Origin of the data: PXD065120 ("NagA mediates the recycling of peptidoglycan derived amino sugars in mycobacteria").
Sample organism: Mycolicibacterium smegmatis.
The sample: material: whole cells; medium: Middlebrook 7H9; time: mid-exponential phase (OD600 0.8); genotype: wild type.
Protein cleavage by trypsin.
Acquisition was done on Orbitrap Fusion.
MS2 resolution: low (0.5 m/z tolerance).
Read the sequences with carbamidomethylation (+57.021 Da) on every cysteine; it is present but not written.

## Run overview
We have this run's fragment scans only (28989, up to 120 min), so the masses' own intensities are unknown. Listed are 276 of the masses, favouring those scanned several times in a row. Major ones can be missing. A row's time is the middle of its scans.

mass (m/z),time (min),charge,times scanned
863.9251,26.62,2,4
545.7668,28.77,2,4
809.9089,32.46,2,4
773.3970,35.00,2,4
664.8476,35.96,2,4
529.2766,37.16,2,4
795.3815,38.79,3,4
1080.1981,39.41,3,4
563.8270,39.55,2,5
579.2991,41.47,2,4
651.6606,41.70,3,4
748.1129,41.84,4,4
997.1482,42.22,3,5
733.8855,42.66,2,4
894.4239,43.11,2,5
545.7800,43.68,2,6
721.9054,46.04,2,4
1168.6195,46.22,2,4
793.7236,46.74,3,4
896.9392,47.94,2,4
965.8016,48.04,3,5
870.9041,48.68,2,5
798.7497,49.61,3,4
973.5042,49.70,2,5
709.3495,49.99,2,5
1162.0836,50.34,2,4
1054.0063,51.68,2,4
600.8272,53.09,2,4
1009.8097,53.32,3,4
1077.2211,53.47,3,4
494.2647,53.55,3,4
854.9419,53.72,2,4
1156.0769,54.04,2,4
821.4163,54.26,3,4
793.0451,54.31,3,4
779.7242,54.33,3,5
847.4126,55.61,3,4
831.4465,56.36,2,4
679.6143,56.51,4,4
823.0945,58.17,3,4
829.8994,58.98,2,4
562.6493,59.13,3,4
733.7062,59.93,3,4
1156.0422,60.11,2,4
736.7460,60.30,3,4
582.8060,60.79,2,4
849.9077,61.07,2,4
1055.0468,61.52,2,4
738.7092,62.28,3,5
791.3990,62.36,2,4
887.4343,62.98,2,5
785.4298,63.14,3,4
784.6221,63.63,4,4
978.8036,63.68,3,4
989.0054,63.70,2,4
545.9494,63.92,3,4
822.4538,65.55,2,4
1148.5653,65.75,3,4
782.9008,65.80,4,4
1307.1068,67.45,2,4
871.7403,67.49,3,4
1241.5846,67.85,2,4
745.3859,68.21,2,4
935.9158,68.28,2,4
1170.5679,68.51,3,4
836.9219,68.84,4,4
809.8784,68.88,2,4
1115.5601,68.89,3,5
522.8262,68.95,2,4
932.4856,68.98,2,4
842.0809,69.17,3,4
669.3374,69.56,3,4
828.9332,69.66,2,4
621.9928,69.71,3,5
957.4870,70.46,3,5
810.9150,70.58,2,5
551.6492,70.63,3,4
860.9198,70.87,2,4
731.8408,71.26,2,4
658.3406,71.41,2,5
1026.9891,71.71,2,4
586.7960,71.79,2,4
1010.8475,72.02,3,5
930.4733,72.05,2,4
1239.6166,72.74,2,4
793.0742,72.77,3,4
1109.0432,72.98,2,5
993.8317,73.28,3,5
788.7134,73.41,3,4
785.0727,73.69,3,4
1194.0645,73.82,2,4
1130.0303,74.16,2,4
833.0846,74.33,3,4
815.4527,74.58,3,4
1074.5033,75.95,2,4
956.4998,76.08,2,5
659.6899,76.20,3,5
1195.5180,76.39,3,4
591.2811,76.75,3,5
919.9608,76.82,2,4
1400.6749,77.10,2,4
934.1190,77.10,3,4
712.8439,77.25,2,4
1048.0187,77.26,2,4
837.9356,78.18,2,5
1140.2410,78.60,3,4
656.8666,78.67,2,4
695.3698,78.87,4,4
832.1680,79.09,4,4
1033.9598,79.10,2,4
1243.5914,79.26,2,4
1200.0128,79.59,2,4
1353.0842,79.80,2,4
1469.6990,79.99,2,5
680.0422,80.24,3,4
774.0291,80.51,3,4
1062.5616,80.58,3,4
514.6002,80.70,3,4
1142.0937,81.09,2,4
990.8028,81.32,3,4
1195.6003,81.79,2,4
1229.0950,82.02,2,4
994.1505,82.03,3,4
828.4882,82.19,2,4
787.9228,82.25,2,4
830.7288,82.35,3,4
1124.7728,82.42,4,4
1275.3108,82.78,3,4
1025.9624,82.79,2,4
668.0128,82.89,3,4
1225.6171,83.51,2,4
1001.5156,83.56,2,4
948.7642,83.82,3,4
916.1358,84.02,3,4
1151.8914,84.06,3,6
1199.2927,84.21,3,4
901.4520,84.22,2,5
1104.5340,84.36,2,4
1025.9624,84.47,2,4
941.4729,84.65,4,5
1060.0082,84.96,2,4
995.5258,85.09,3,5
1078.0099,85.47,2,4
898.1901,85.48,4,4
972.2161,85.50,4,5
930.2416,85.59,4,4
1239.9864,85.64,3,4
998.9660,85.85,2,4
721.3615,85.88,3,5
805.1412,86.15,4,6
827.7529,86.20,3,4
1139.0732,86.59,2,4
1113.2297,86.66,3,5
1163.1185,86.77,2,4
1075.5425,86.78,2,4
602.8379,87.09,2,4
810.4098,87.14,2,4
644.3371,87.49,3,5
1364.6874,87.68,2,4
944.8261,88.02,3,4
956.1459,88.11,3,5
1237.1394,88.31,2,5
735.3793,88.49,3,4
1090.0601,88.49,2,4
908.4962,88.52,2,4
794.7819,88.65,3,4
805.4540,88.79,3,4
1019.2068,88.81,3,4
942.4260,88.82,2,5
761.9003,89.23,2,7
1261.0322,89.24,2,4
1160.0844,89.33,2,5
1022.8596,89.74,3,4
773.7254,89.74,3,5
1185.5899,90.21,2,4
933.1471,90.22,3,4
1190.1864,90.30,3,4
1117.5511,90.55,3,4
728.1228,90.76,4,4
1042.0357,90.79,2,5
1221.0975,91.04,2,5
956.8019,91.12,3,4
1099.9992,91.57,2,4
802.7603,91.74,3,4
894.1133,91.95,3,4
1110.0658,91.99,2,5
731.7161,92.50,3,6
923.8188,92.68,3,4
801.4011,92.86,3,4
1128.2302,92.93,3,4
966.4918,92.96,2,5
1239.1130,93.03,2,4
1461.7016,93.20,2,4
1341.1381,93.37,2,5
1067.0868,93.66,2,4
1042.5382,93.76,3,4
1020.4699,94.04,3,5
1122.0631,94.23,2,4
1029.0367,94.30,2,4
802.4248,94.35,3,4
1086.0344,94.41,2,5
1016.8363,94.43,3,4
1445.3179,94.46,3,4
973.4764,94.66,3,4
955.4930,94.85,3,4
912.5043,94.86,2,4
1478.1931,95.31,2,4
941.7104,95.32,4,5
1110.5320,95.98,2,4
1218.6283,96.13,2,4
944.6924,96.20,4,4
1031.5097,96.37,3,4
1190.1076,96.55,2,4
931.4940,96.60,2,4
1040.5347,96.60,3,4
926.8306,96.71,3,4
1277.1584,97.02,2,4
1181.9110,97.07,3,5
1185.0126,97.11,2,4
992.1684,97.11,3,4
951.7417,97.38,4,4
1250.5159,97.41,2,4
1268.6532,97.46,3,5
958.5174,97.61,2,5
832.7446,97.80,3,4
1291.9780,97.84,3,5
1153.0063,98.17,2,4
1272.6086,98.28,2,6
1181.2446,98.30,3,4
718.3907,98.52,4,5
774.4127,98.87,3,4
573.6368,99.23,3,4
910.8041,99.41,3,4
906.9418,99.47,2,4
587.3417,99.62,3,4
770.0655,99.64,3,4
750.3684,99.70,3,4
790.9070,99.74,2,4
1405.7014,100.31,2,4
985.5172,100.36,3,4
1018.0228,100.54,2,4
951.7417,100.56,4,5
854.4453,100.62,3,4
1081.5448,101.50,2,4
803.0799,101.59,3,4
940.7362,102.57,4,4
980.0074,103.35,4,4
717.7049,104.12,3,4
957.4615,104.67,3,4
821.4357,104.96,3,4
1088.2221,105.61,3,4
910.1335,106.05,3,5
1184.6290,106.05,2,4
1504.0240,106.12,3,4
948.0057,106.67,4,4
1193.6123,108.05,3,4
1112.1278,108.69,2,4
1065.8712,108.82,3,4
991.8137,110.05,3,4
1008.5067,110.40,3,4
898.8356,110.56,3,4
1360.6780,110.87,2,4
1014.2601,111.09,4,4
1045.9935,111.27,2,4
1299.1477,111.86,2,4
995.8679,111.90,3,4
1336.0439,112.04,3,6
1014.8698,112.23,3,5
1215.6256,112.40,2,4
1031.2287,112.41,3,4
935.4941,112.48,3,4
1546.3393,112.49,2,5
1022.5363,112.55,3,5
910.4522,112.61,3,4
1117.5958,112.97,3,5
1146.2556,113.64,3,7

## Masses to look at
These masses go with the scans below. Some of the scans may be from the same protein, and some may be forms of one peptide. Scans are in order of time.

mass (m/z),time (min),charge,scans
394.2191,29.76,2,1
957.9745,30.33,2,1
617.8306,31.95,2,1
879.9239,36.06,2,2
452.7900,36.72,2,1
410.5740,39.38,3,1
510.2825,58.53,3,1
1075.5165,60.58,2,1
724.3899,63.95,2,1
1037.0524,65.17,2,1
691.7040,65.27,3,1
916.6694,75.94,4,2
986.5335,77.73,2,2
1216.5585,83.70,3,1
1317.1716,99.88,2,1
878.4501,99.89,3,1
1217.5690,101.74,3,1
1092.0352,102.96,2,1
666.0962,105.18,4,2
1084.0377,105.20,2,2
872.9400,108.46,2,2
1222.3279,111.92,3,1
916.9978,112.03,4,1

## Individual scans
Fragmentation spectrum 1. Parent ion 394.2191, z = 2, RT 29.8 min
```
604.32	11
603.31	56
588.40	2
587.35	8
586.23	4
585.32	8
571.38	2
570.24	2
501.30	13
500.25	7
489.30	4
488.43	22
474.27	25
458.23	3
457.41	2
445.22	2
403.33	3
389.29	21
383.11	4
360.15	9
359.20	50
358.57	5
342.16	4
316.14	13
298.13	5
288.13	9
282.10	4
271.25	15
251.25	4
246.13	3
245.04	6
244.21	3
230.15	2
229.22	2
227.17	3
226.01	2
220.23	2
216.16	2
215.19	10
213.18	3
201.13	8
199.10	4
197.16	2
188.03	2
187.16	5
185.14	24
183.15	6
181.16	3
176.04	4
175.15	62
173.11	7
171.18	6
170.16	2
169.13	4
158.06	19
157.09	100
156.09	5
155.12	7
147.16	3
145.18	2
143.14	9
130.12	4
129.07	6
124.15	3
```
Labelled peaks:
157.09 → a2
175.15 → y1
603.31 → y5
359.20 → y3
474.27 → y4
185.14 → b2
271.25 → y2-NH3
604.32 → y5 M+1
288.13 → y2
360.15 → y3 M+1
500.25 → b5
First choice: AIEDAIR (almost certain, 99%)

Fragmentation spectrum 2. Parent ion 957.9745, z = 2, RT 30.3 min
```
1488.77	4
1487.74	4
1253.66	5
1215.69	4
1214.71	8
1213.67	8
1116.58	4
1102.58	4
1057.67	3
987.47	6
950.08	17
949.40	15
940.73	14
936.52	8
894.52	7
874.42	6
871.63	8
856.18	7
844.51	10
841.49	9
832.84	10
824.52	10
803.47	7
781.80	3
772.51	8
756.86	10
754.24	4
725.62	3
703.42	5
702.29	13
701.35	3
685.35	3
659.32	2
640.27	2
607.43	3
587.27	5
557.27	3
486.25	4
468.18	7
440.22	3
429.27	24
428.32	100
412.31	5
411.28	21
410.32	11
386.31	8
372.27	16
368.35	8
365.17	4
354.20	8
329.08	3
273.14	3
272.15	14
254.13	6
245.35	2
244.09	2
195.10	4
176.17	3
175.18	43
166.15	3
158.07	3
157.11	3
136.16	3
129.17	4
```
Labelled peaks:
428.32 → y3
175.18 → y1
429.27 → b4
411.28 → b4-H2O or y3-NH3
372.27 → b3
702.29 → b7
410.32 → y3-H2O
354.20 → b3-H2O
1213.67 → y11
772.51 → y15^2+
803.47 → b8
468.18 → b5-H2O
987.47 → b10
874.42 → b9
703.42 → b7 M+1
587.27 → b6
1487.74 → b15
1488.77 → b15 M+1
486.25 → b5
607.43 → y11^2+
157.11 → y1-H2O
685.35 → b7-NH3
701.35 → y6
136.16 → immonium Y
First choice: AYHGGTDTAINLTGDPRR (almost certain, 99%)

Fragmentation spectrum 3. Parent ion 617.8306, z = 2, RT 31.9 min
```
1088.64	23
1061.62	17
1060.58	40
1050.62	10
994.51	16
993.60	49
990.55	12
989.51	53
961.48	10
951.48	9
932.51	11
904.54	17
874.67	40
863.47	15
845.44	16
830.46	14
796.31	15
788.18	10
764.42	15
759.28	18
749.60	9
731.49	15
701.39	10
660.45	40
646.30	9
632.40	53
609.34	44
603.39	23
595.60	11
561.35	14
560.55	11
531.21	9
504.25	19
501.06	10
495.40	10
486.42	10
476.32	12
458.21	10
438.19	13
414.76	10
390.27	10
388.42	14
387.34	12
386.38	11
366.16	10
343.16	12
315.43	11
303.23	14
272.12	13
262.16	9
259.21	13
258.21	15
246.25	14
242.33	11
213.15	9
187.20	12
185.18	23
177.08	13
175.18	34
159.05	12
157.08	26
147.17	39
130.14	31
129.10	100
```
Labelled peaks:
129.10 → a1
989.51 → b11
632.40 → b6
874.67 → y10
147.17 → y1
603.39 → y7
1088.64 → b12
504.25 → y6
904.54 → a10
845.44 → b9
731.49 → b7
303.23 → y3
246.25 → y2
343.16 → b3-H2O
990.55 → b11 M+1
932.51 → b10
701.39 → y8-NH3
390.27 → y4
First choice: RGFGVDVGGSGVK (almost certain, 99%)

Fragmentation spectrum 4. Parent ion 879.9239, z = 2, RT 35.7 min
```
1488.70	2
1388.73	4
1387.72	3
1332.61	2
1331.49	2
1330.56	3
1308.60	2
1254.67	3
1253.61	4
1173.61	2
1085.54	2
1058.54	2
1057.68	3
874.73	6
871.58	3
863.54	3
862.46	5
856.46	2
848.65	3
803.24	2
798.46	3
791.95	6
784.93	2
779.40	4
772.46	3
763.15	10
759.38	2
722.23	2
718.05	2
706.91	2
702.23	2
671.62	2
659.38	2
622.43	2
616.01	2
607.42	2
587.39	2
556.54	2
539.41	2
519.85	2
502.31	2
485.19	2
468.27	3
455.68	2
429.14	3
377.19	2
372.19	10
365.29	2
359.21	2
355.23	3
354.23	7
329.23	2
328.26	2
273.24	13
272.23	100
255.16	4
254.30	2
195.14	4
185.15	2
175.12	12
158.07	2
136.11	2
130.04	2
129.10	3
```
Relative to scan 2, this peptide measures about 156.10 Da lighter. The peaks in common include scan 2's b3, b4, b6, b7 and y1. Moved by the same mass: scan 2's y3 to 272.23 (y2 here), y11 to 1057.68 (y10 here).
Labelled peaks:
272.23 → y2
175.12 → y1
372.19 → b3
763.15 → y15^2+
354.23 → b3-H2O
255.16 → y2-NH3
468.27 → b5-H2O
1387.72 → y14
1057.68 → y10
772.46 → y7
429.14 → b4
1330.56 → y13
254.30 → y2-H2O
702.23 → b7
856.46 → b9-H2O
1331.49 → y13 M+1
587.39 → b6
1058.54 → y10 M+1
136.11 → immonium Y
First choice: AYHGGTDTAINLTGDPR (almost certain, 99%)

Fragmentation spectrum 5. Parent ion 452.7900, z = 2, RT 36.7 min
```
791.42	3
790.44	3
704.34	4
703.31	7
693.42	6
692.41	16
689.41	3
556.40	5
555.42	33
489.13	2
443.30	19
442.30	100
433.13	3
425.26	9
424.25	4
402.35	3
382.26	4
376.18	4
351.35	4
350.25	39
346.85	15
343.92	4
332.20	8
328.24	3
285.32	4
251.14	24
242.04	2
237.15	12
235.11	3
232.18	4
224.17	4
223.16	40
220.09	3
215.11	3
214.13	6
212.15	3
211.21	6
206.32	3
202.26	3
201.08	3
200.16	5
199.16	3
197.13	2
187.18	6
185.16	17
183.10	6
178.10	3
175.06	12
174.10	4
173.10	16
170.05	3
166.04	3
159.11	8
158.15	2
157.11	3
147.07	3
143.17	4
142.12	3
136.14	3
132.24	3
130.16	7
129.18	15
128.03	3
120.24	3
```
Labelled peaks:
442.30 → y4
223.16 → b4-H2O^2+
350.25 → b3
555.42 → y5
443.30 → y4 M+1
185.16 → a2
692.41 → y6
346.85 → y6^2+
175.06 → y1
425.26 → y4-NH3
332.20 → b3-H2O
693.42 → y6 M+1
214.13 → y2-H2O
556.40 → y5 M+1
351.35 → b3 M+1
232.18 → y2
157.11 → y1-H2O
328.24 → y3-NH3
791.42 → y7
First choice: LVHIPLGR (almost certain, 99%)

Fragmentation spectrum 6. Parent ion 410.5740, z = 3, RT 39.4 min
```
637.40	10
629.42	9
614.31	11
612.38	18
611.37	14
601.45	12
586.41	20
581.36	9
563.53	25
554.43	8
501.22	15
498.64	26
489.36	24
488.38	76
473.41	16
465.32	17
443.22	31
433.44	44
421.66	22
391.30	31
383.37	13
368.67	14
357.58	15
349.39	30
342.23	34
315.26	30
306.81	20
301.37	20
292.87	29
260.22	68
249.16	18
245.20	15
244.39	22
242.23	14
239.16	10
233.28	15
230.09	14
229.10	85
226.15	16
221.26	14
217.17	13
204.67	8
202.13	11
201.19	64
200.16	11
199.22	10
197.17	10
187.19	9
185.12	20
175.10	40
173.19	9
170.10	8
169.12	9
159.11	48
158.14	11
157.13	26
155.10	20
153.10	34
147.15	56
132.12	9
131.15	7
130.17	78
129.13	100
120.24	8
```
Labelled peaks:
129.13 → y1-H2O
488.38 → y4
260.22 → y2
147.15 → y1
159.11 → immonium W
443.22 → b4
391.30 → y3
315.26 → b3 or b5^2+
489.36 → y4 M+1
301.37 → y5^2+
601.45 → y5
200.16 → b2
629.42 → b5
First choice: KADKWIPMLK (almost certain, 99%)

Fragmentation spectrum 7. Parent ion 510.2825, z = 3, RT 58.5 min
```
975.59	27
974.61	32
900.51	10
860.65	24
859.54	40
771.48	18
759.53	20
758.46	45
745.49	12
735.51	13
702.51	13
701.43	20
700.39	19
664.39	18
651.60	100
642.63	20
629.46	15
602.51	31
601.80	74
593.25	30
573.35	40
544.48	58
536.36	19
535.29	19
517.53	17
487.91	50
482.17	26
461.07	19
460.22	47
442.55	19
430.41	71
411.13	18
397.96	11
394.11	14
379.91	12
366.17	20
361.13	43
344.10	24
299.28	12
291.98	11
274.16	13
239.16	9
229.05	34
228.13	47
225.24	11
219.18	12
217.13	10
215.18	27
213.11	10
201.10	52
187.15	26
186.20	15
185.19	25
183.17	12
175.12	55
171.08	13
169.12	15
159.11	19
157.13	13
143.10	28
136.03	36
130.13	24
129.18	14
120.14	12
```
Labelled peaks:
651.60 → y12^2+
601.80 → y11^2+
430.41 → y8^2+
544.48 → y10^2+
175.12 → y1
487.91 → y9^2+
228.13 → b3
460.22 → y4
758.46 → y7
361.13 → y3
573.35 → y5
859.54 → y8
974.61 → y9
860.65 → y8 M+1
701.43 → y6
759.53 → y7 M+1
535.29 → b11^2+ or y10-H2O^2+
461.07 → y4 M+1
771.48 → b8
157.13 → y1-H2O
379.91 → y7^2+
First choice: GGIVDLDTGKLVGER (almost certain, 99%)

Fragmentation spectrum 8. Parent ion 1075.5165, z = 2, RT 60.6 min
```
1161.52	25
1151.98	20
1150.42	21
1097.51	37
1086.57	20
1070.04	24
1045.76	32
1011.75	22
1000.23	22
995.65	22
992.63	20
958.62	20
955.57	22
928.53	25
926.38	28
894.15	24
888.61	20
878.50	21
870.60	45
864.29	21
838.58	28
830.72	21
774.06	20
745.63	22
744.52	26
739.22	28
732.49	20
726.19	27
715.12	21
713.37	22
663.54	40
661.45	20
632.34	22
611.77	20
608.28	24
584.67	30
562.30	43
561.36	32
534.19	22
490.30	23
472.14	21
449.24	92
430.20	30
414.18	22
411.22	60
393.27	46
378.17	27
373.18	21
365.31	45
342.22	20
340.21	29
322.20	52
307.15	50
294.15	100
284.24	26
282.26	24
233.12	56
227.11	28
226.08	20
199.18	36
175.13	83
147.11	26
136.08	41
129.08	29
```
Labelled peaks:
449.24 → y4
411.22 → b4
322.20 → b3-H2O
307.15 → y2
393.27 → b4-H2O
870.60 → y17^2+
562.30 → y5
136.08 → immonium Y
199.18 → a2
129.08 → y1-H2O
340.21 → b3
227.11 → b2
378.17 → y3
147.11 → y1
1161.52 → y11
490.30 → b5-H2O
732.49 → y7
661.45 → y6
1086.57 → b11
First choice: EPLAPYGSSSPAM[Oxidation]NAVIAACK (almost certain, 99%)

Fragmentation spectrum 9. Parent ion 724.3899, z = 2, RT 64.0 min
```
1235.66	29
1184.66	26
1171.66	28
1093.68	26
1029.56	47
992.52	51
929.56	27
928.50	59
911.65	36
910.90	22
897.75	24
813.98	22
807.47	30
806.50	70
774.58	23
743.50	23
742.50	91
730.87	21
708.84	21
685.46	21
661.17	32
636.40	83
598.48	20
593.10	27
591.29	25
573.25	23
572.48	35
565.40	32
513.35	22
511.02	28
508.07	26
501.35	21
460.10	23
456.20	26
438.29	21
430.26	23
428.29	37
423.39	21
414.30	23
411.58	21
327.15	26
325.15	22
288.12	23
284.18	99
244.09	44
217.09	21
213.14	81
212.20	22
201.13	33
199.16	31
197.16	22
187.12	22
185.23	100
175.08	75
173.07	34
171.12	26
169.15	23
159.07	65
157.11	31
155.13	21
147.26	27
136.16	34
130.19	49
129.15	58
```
Labelled peaks:
185.23 → a2
284.18 → b3
636.40 → y6
213.14 → b2
175.08 → y1
806.50 → y8
159.07 → immonium W
992.52 → y9
428.29 → a5
565.40 → y5
157.11 → y1-H2O
807.47 → y8 M+1
1235.66 → y12
1093.68 → y10
456.20 → b5
327.15 → a4
423.39 → y3
438.29 → b5-H2O
First choice: IVAATWGIAAAM[Oxidation]TR (almost certain, 99%)

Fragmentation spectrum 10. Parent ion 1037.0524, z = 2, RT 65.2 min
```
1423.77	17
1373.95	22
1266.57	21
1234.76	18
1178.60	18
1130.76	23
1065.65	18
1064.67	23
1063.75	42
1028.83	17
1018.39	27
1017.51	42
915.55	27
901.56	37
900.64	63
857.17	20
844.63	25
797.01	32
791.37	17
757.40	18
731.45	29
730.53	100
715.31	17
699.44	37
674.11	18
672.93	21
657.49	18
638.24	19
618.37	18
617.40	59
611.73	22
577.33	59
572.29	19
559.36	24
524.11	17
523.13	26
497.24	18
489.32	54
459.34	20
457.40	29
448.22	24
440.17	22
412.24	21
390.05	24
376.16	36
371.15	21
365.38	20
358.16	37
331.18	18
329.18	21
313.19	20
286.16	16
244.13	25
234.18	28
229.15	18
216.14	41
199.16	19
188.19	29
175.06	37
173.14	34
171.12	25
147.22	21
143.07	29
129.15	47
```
Labelled peaks:
577.33 → y5
129.15 → y1-H2O
1017.51 → y10
216.14 → a3
358.16 → b4
699.44 → b14^2+
173.14 → b2
457.40 → b5
234.18 → y2
915.55 → y17^2+ or a9
1018.39 → y10 M+1
244.13 → b3
559.36 → y5-H2O
448.22 → y4
1130.76 → y11
440.17 → b5-NH3
147.22 → y1
329.18 → y3-H2O
572.29 → b6
757.40 → b8
First choice: TAANVDKGWIGVNAVETISK (almost certain, 99%)

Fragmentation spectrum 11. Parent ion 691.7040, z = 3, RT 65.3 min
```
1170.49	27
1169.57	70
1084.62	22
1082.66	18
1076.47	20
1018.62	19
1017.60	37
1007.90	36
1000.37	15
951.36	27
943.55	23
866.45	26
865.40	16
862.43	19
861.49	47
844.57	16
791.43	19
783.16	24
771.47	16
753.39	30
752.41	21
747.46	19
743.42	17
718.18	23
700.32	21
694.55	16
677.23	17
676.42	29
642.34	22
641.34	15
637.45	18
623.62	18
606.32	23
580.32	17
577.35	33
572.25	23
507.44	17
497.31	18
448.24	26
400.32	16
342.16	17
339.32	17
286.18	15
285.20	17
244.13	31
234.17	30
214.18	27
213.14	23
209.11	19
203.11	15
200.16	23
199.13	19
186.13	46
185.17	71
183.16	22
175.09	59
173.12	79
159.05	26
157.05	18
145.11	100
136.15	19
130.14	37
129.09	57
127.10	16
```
The same neutral mass as scan 10, in a different charge state and at about the same time. Shared peaks include that scan's b2, b3, b6, y2, y4, y5 and y10.
Labelled peaks:
145.11 → a2
173.12 → b2
129.09 → y1-H2O
861.49 → y8
1017.60 → y10
577.35 → y5
244.13 → b3
234.17 → y2
676.42 → y6
951.36 → y18^2+
448.24 → y4
159.05 → immonium W
572.25 → b6
943.55 → b9 or y9-NH3
700.32 → b7
747.46 → y7
862.43 → y8 M+1
1018.62 → y10 M+1
First choice: TAANVDKGWIGVNAVETISK (almost certain, 99%)

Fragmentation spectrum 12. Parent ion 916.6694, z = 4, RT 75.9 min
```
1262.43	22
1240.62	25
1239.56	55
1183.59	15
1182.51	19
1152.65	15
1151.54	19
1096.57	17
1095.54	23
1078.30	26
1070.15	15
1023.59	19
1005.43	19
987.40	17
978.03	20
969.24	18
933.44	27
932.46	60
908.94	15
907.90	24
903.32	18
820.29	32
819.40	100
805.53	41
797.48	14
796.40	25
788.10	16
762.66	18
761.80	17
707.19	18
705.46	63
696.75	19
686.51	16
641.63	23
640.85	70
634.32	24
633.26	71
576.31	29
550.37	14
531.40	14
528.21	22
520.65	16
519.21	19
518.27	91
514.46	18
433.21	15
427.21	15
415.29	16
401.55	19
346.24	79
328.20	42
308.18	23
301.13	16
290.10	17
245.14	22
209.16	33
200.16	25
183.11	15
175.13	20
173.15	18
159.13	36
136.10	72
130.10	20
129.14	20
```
Labelled peaks:
819.40 → y7
518.27 → y5
346.24 → y3
136.10 → immonium Y
633.26 → y6
640.85 → b11^2+
705.46 → b12^2+
932.46 → y8
1239.56 → y11
328.20 → y3-H2O
805.53 → b14^2+
159.13 → immonium W
209.16 → b2
820.29 → y7 M+1
576.31 → b10^2+
933.44 → y8 M+1
1078.30 → b19^2+
1240.62 → y11 M+1
634.32 → y6 M+1
308.18 → b3
1095.54 → y9
175.13 → y1
978.03 → b17^2+
519.21 → y5 M+1
1151.54 → b10
1023.59 → b9
1182.51 → y10
761.80 → b13^2+
1096.57 → y9 M+1
290.10 → b3-H2O
1152.65 → b10 M+1
1183.59 → y10 M+1
433.21 → b7^2+
First choice: AHVFHSWSAQEEISPM[Oxidation]TVTAAQGSYLWDGDGNR (almost certain, 99%)

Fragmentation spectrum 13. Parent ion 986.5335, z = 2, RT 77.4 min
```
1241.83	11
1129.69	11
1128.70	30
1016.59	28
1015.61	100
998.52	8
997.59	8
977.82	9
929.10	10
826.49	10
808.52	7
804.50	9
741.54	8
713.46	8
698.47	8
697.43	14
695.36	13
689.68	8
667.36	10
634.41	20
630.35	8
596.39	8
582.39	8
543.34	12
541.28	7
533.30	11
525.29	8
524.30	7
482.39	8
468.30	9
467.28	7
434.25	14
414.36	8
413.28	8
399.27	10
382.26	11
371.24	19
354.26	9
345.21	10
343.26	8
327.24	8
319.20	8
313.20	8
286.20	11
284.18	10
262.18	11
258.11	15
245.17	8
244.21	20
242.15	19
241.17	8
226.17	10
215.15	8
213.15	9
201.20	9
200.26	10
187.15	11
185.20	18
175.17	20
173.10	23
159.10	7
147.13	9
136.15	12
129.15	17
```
Labelled peaks:
1015.61 → y10
1128.70 → y11
1016.59 → y10 M+1
173.10 → b2
634.41 → y6
129.15 → y1-H2O
434.25 → y4
543.34 → b5
533.30 → y5
1241.83 → y12
286.20 → b3
1129.69 → y11 M+1
826.49 → b8-H2O
200.26 → y2-H2O
804.50 → y8
147.13 → y1
977.82 → precursor-H2O^2+
713.46 → b7-H2O
997.59 → y10-H2O
630.35 → b6
319.20 → y3
525.29 → b5-H2O
First choice: TAIQESTLLPNGLTVDTAK (almost certain, 99%)

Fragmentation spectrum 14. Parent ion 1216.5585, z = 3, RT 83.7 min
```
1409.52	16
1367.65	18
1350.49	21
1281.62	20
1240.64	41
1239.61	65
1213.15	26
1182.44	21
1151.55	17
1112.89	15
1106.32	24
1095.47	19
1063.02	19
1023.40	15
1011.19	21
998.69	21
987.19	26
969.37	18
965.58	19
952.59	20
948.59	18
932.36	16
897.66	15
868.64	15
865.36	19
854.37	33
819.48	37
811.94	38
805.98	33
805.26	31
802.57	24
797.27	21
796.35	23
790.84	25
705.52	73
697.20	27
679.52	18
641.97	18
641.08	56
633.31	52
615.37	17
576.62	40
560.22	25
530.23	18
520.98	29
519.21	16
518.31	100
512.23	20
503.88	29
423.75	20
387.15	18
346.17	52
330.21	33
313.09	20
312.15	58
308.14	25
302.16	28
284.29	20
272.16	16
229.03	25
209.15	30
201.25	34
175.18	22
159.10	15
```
Compared with scan 12, the neutral mass is about 15.99 Da lighter. The peaks in common include that scan's y3, y5, y6, y7, y8, y9, y10 and y11.
Labelled peaks:
518.31 → y5
705.52 → b12^2+
1239.61 → y11
641.08 → b11^2+
633.31 → y6
346.17 → y3
1240.64 → y11 M+1
576.62 → b10^2+
819.48 → y7
854.37 → b15^2+
209.15 → b2
308.14 → b3
175.18 → y1
1182.44 → y10
952.59 → b8
512.23 → b9^2+
865.36 → b7
1095.47 → y9
679.52 → b6
1367.65 → y12
1151.55 → b10
615.37 → y6-H2O
272.16 → y2-NH3
519.21 → y5 M+1
932.36 → y8
1023.40 → b9
159.10 → immonium W
First choice: AHVFHSWSAQEEISPMTVTAAQGSYLWDGDGNR (almost certain, 99%)

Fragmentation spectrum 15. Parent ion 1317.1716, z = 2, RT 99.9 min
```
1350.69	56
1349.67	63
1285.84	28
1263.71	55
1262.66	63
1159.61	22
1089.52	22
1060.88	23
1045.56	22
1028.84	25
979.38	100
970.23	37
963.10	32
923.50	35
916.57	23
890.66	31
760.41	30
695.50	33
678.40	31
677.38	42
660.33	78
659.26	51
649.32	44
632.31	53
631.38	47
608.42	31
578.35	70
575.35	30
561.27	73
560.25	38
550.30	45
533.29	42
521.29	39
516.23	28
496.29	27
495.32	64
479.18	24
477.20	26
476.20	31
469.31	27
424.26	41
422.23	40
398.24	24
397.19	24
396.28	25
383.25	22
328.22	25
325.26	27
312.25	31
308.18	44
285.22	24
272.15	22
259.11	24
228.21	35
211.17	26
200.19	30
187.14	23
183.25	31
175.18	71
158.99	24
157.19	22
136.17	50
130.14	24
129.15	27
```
Labelled peaks:
979.38 → y18^2+
660.33 → b7-NH3
561.27 → b6-NH3
175.18 → y1
578.35 → b6
1349.67 → y11
1262.66 → y10
1350.69 → y11 M+1
1263.71 → y10 M+1
659.26 → b7-H2O
136.17 → immonium Y
631.38 → y5
550.30 → a6
677.38 → b7
560.25 → b6-H2O
923.50 → y7
312.25 → y2
760.41 → y6
129.15 → a2
1028.84 → y19^2+
398.24 → b5-NH3
916.57 → a10
383.25 → y3
157.19 → b2
First choice: GVNSGYVPLGGVAISPEIYETFAHR (highly likely, 90%)

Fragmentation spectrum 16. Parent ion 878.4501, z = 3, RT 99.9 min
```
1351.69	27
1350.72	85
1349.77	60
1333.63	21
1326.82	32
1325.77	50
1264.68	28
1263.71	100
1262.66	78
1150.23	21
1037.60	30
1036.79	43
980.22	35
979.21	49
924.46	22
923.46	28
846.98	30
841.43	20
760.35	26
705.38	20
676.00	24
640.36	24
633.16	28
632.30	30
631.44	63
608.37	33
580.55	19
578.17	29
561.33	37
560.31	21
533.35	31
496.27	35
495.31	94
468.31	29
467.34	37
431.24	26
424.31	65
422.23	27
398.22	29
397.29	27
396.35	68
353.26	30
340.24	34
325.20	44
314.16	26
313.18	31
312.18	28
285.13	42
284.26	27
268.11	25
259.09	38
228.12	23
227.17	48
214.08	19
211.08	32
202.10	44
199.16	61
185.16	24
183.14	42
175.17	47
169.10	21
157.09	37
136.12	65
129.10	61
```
The same neutral mass as scan 15, at another charge and at about the same time. The peaks in common include scan 15's y1, y2, y5, y6, y7, y10, y11 and y18^2+.
Labelled peaks:
1262.66 → y10
136.12 → immonium Y
631.44 → y5
129.10 → a2
1349.77 → y11
979.21 → y18^2+
175.17 → y1
561.33 → b6-NH3
157.09 → b2 or y1-H2O
340.24 → b4-H2O
632.30 → y5 M+1
846.98 → b18-H2O^2+
398.22 → b5-NH3
923.46 → y7
312.18 → y2
760.35 → y6
560.31 → b6-H2O
First choice: GVNSGYVPLGGVAISPEIYETFAHR (highly likely, 90%)

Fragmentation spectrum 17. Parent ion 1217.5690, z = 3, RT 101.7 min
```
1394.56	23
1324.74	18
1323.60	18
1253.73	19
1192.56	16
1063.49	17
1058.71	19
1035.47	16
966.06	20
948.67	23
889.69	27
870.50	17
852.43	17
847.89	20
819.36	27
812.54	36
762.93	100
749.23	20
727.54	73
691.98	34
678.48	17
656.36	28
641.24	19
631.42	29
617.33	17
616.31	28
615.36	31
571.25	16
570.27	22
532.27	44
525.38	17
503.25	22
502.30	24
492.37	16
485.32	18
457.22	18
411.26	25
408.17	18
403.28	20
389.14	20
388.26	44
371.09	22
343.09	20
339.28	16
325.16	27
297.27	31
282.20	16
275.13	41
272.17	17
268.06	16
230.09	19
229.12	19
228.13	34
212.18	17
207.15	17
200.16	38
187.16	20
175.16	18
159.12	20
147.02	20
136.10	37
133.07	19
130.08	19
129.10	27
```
Labelled peaks:
532.27 → y5
200.16 → y2-H2O
136.10 → immonium Y
631.42 → y6
129.10 → y1-H2O
819.36 → y8
1394.56 → y13
371.09 → b4-H2O
403.28 → y4
147.02 → y1
1324.74 → y12 M+1
1323.60 → y12
1063.49 → y10
272.17 → y3-NH3
207.15 → a2
1192.56 → y11
First choice: AYPGGLTYSGHPLACAAAVATINAMEDEGMVENAAK (highly likely, 90%)

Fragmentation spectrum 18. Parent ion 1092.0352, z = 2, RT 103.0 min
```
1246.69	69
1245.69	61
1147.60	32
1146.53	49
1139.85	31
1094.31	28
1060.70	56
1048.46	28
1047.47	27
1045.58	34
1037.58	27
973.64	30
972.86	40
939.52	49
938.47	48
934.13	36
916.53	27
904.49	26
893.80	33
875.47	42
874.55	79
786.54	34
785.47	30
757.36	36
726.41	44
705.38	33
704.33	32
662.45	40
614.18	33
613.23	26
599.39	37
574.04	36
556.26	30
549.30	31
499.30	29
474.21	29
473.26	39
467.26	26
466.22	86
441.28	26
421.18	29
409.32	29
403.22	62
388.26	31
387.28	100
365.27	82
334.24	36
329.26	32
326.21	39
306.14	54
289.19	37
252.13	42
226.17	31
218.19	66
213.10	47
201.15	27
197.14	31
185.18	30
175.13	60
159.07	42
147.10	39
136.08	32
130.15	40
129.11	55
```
Labelled peaks:
466.22 → y4
365.27 → y3
218.19 → y2
403.22 → b3-H2O
1245.69 → b10
129.11 → y1-H2O
306.14 → a2
1146.53 → b9
938.47 → y8
726.41 → y6
147.10 → y1
334.24 → b2
1147.60 → b9 M+1
785.47 → b6
421.18 → b3
201.15 → y2-NH3
1037.58 → y9
1047.47 → b8
916.53 → y16-H2O^2+
904.49 → a7
467.26 → y4 M+1
613.23 → y5
First choice: WFSINHFDVVPDLM[Oxidation]TFAK (almost certain, 99%)

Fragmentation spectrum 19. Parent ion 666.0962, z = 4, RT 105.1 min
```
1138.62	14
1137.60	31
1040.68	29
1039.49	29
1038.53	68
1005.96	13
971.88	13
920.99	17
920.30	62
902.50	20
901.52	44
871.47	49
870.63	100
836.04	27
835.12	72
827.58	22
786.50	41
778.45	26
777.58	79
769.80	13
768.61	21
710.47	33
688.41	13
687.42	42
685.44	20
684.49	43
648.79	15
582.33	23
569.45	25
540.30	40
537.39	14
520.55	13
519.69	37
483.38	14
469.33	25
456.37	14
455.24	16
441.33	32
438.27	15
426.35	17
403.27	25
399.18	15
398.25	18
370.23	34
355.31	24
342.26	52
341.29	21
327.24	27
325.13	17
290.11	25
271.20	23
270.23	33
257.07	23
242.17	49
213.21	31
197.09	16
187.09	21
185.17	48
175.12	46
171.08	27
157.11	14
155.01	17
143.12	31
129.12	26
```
Labelled peaks:
870.63 → y15^2+
777.58 → y13^2+
835.12 → y14^2+
1038.53 → y8
920.30 → y16^2+
175.12 → y1
901.52 → y7
684.49 → y11^2+
687.42 → y5
786.50 → y6
540.30 → y4
370.23 → b5
710.47 → b9
1137.60 → y9
1040.68 → y19^2+
1039.49 → y8 M+1
129.12 → b2
403.27 → y3
469.33 → b6
569.45 → y9^2+
290.11 → y2
257.07 → b4
582.33 → b7
902.50 → y7 M+1
1138.62 → y9 M+1
157.11 → y1-H2O
688.41 → y5 M+1
First choice: AGAGLVLAGLVADGETEVHDVFHIDR (almost certain, 99%)

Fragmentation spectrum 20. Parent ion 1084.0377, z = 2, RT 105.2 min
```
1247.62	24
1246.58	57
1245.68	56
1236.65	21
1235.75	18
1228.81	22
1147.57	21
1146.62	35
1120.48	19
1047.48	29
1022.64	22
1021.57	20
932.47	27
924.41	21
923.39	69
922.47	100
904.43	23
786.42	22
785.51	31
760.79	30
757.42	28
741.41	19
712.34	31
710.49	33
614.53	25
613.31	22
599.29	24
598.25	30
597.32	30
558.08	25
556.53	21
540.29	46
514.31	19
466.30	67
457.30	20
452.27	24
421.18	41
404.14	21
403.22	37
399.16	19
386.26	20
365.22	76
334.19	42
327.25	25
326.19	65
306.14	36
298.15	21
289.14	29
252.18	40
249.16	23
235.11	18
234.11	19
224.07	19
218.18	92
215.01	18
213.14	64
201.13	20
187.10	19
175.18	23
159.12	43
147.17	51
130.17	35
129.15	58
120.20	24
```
Compared with scan 18, the neutral mass is about 15.99 Da lighter. Recurring here: that scan's b6, b8, b9, b10, y1, y2, y3 and y4. Moved by the same mass: scan 18's y5 to 597.32, y6 to 710.49, y8 to 922.47, y9 to 1021.57.
Labelled peaks:
922.47 → y8
218.18 → y2
365.22 → y3
923.39 → y8 M+1
466.30 → y4
129.15 → y1-H2O
1245.68 → b10
147.17 → y1
334.19 → b2
421.18 → b3
403.22 → b3-H2O
306.14 → a2
1146.62 → b9
710.49 → y6
785.51 → b6
597.32 → y5
1047.48 → b8
757.42 → a6
932.47 → b7
120.20 → immonium F
904.43 → a7
1147.57 → b9 M+1
1021.57 → y9
201.13 → y2-NH3
1235.75 → y11
First choice: WFSINHFDVVPDLMTFAK (almost certain, 99%)

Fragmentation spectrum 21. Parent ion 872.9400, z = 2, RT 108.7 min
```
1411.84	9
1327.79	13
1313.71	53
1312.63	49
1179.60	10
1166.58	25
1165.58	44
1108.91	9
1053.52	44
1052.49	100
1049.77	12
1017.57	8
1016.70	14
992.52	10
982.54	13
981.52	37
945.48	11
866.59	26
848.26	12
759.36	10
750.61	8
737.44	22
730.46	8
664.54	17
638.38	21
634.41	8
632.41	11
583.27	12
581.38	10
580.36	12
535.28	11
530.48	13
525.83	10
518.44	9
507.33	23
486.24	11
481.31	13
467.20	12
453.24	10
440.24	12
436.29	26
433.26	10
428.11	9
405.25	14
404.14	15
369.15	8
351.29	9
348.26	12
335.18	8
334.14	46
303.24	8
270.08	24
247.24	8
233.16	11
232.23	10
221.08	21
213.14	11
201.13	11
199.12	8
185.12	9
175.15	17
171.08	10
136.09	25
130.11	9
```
Labelled peaks:
1052.49 → y10
1312.63 → y12
334.14 → b3
1165.58 → y11
1053.52 → y10 M+1
981.52 → y9
436.29 → y4
866.59 → y8
1166.58 → y11 M+1
507.33 → y5
737.44 → y7
221.08 → b2
638.38 → y6
175.15 → y1
982.54 → y9 M+1
583.27 → y11^2+
580.36 → b5
433.26 → b4
232.23 → y2
1411.84 → y13
First choice: YGIVFIADEVMAGFGR (almost certain, 99%)

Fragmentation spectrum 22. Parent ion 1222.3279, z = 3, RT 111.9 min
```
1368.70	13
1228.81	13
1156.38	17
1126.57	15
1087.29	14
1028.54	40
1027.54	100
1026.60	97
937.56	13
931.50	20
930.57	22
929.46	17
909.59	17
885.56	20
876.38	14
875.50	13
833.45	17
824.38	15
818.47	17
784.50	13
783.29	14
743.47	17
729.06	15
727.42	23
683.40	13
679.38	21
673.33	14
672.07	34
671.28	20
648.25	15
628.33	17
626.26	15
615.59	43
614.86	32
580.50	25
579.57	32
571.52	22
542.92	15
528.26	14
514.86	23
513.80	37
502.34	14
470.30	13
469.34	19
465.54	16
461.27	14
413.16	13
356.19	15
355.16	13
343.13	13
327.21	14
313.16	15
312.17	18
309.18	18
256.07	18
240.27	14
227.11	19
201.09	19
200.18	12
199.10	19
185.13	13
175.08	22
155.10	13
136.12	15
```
Labelled peaks:
1026.60 → y10
513.80 → y10^2+
614.86 → b12^2+
579.57 → b11^2+
175.08 → y1
671.28 → b6-NH3 or b13^2+
227.11 → b2
199.10 → a2
256.07 → y2-H2O
929.46 → y9
136.12 → immonium Y
502.34 → b4
327.21 → a3
1368.70 → b27^2+ or y13-NH3
355.16 → b3
First choice: LIQM[Oxidation]EGPSTIAAIILESIPGTAGIM[Oxidation]VPPPGYLAGVR (about even, 60%)

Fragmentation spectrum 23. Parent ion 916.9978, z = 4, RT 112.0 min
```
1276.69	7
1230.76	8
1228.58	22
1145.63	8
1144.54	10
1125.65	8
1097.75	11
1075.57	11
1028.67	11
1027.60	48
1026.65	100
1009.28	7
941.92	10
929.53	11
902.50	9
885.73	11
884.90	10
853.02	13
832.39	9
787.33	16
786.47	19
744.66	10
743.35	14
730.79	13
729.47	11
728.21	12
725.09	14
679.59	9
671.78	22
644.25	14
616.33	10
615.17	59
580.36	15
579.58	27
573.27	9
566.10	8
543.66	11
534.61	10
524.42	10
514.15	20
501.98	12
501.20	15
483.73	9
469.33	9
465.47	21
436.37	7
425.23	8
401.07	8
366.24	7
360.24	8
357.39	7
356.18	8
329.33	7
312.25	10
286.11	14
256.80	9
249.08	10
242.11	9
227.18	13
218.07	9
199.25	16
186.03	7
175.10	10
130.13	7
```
Labelled peaks:
1026.65 → y10
615.17 → b12^2+
1027.60 → y10 M+1
1228.58 → b12
465.47 → y9^2+
199.25 → a2
227.18 → b2
929.53 → y9
884.90 → y18^2+
941.92 → y19^2+
175.10 → y1
832.39 → y8
1125.65 → y11
First choice: LIQM[Oxidation]EGPSTIAAIILESIPGTAGIM[Oxidation]VPPPGYLAGVR (highly likely, 90%)

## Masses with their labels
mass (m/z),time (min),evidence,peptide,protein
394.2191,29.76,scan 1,AIEDAIR,frr
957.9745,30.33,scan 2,AYHGGTDTAINLTGDPRR,Adenosylmethionine--8-amino-7-oxononanoate transaminase (A0QV52)
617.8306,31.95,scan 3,RGFGVDVGGSGVK,Polyphosphate glucokinase (A0QW03)
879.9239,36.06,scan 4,AYHGGTDTAINLTGDPR,Adenosylmethionine--8-amino-7-oxononanoate transaminase (A0QV52)
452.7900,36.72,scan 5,LVHIPLGR,Short chain dehydrogenase (A0QVJ7)
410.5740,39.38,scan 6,KADKWIPMLK,Polyphosphate glucokinase (A0QW03)
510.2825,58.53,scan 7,GGIVDLDTGKLVGER,Polyphosphate glucokinase (A0QW03)
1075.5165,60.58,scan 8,EPLAPYGSSSPAM[Oxidation]NAVIAACK,Adenosylmethionine--8-amino-7-oxononanoate transaminase (A0QV52)
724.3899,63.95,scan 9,IVAATWGIAAAM[Oxidation]TR,murA
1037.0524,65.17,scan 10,TAANVDKGWIGVNAVETISK,Polyphosphate glucokinase (A0QW03)
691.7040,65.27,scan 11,TAANVDKGWIGVNAVETISK,Polyphosphate glucokinase (A0QW03)
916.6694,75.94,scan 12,AHVFHSWSAQEEISPM[Oxidation]TVTAAQGSYLWDGDGNR,Adenosylmethionine--8-amino-7-oxononanoate transaminase (A0QV52)
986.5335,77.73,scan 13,TAIQESTLLPNGLTVDTAK,Adenosylmethionine--8-amino-7-oxononanoate transaminase (A0QV52)
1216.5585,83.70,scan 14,AHVFHSWSAQEEISPMTVTAAQGSYLWDGDGNR,Adenosylmethionine--8-amino-7-oxononanoate transaminase (A0QV52)
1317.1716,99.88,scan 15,GVNSGYVPLGGVAISPEIYETFAHR,Adenosylmethionine--8-amino-7-oxononanoate transaminase (A0QV52)
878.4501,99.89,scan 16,GVNSGYVPLGGVAISPEIYETFAHR,Adenosylmethionine--8-amino-7-oxononanoate transaminase (A0QV52)
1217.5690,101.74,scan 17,AYPGGLTYSGHPLACAAAVATINAMEDEGMVENAAK,Adenosylmethionine--8-amino-7-oxononanoate transaminase (A0QV52)
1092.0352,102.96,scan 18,WFSINHFDVVPDLM[Oxidation]TFAK,Adenosylmethionine--8-amino-7-oxononanoate transaminase (A0QV52)
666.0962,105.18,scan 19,AGAGLVLAGLVADGETEVHDVFHIDR,murA
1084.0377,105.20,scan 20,WFSINHFDVVPDLMTFAK,Adenosylmethionine--8-amino-7-oxononanoate transaminase (A0QV52)
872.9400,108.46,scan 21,YGIVFIADEVMAGFGR,Adenosylmethionine--8-amino-7-oxononanoate transaminase (A0QV52)
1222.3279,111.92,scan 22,LIQM[Oxidation]EGPSTIAAIILESIPGTAGIM[Oxidation]VPPPGYLAGVR (uncertain),"Adenosylmethionine--8-amino-7-oxononanoate transaminase (A0QV52), if the peptide is right"
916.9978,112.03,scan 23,LIQM[Oxidation]EGPSTIAAIILESIPGTAGIM[Oxidation]VPPPGYLAGVR,Adenosylmethionine--8-amino-7-oxononanoate transaminase (A0QV52)

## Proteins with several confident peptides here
- Scans 2, 4, 8, 12, 13, 14, 15, 16, 17, 18, 20, 21 and 23: 10 peptides of Adenosylmethionine--8-amino-7-oxononanoate transaminase (MSMEG_2450, A0QV52). These scans cover residues 2-20, 32-64, 157-174, 216-251, 257-272, 276-354 and 396-416 of its 461 residues. Scan 22 may belong here too.
- Scans 3, 6, 7, 10 and 11: 4 peptides of Polyphosphate glucokinase (MSMEG_2760, A0QW03). These scans cover residues 20-47, 93-112 and 228-237 of its 272 residues.
- Scans 9 and 19: 2 peptides of UDP-N-acetylglucosamine 1-carboxyvinyltransferase (murA, I7FIQ1). These scans cover residues 234-247 and 372-397 of its 418 residues.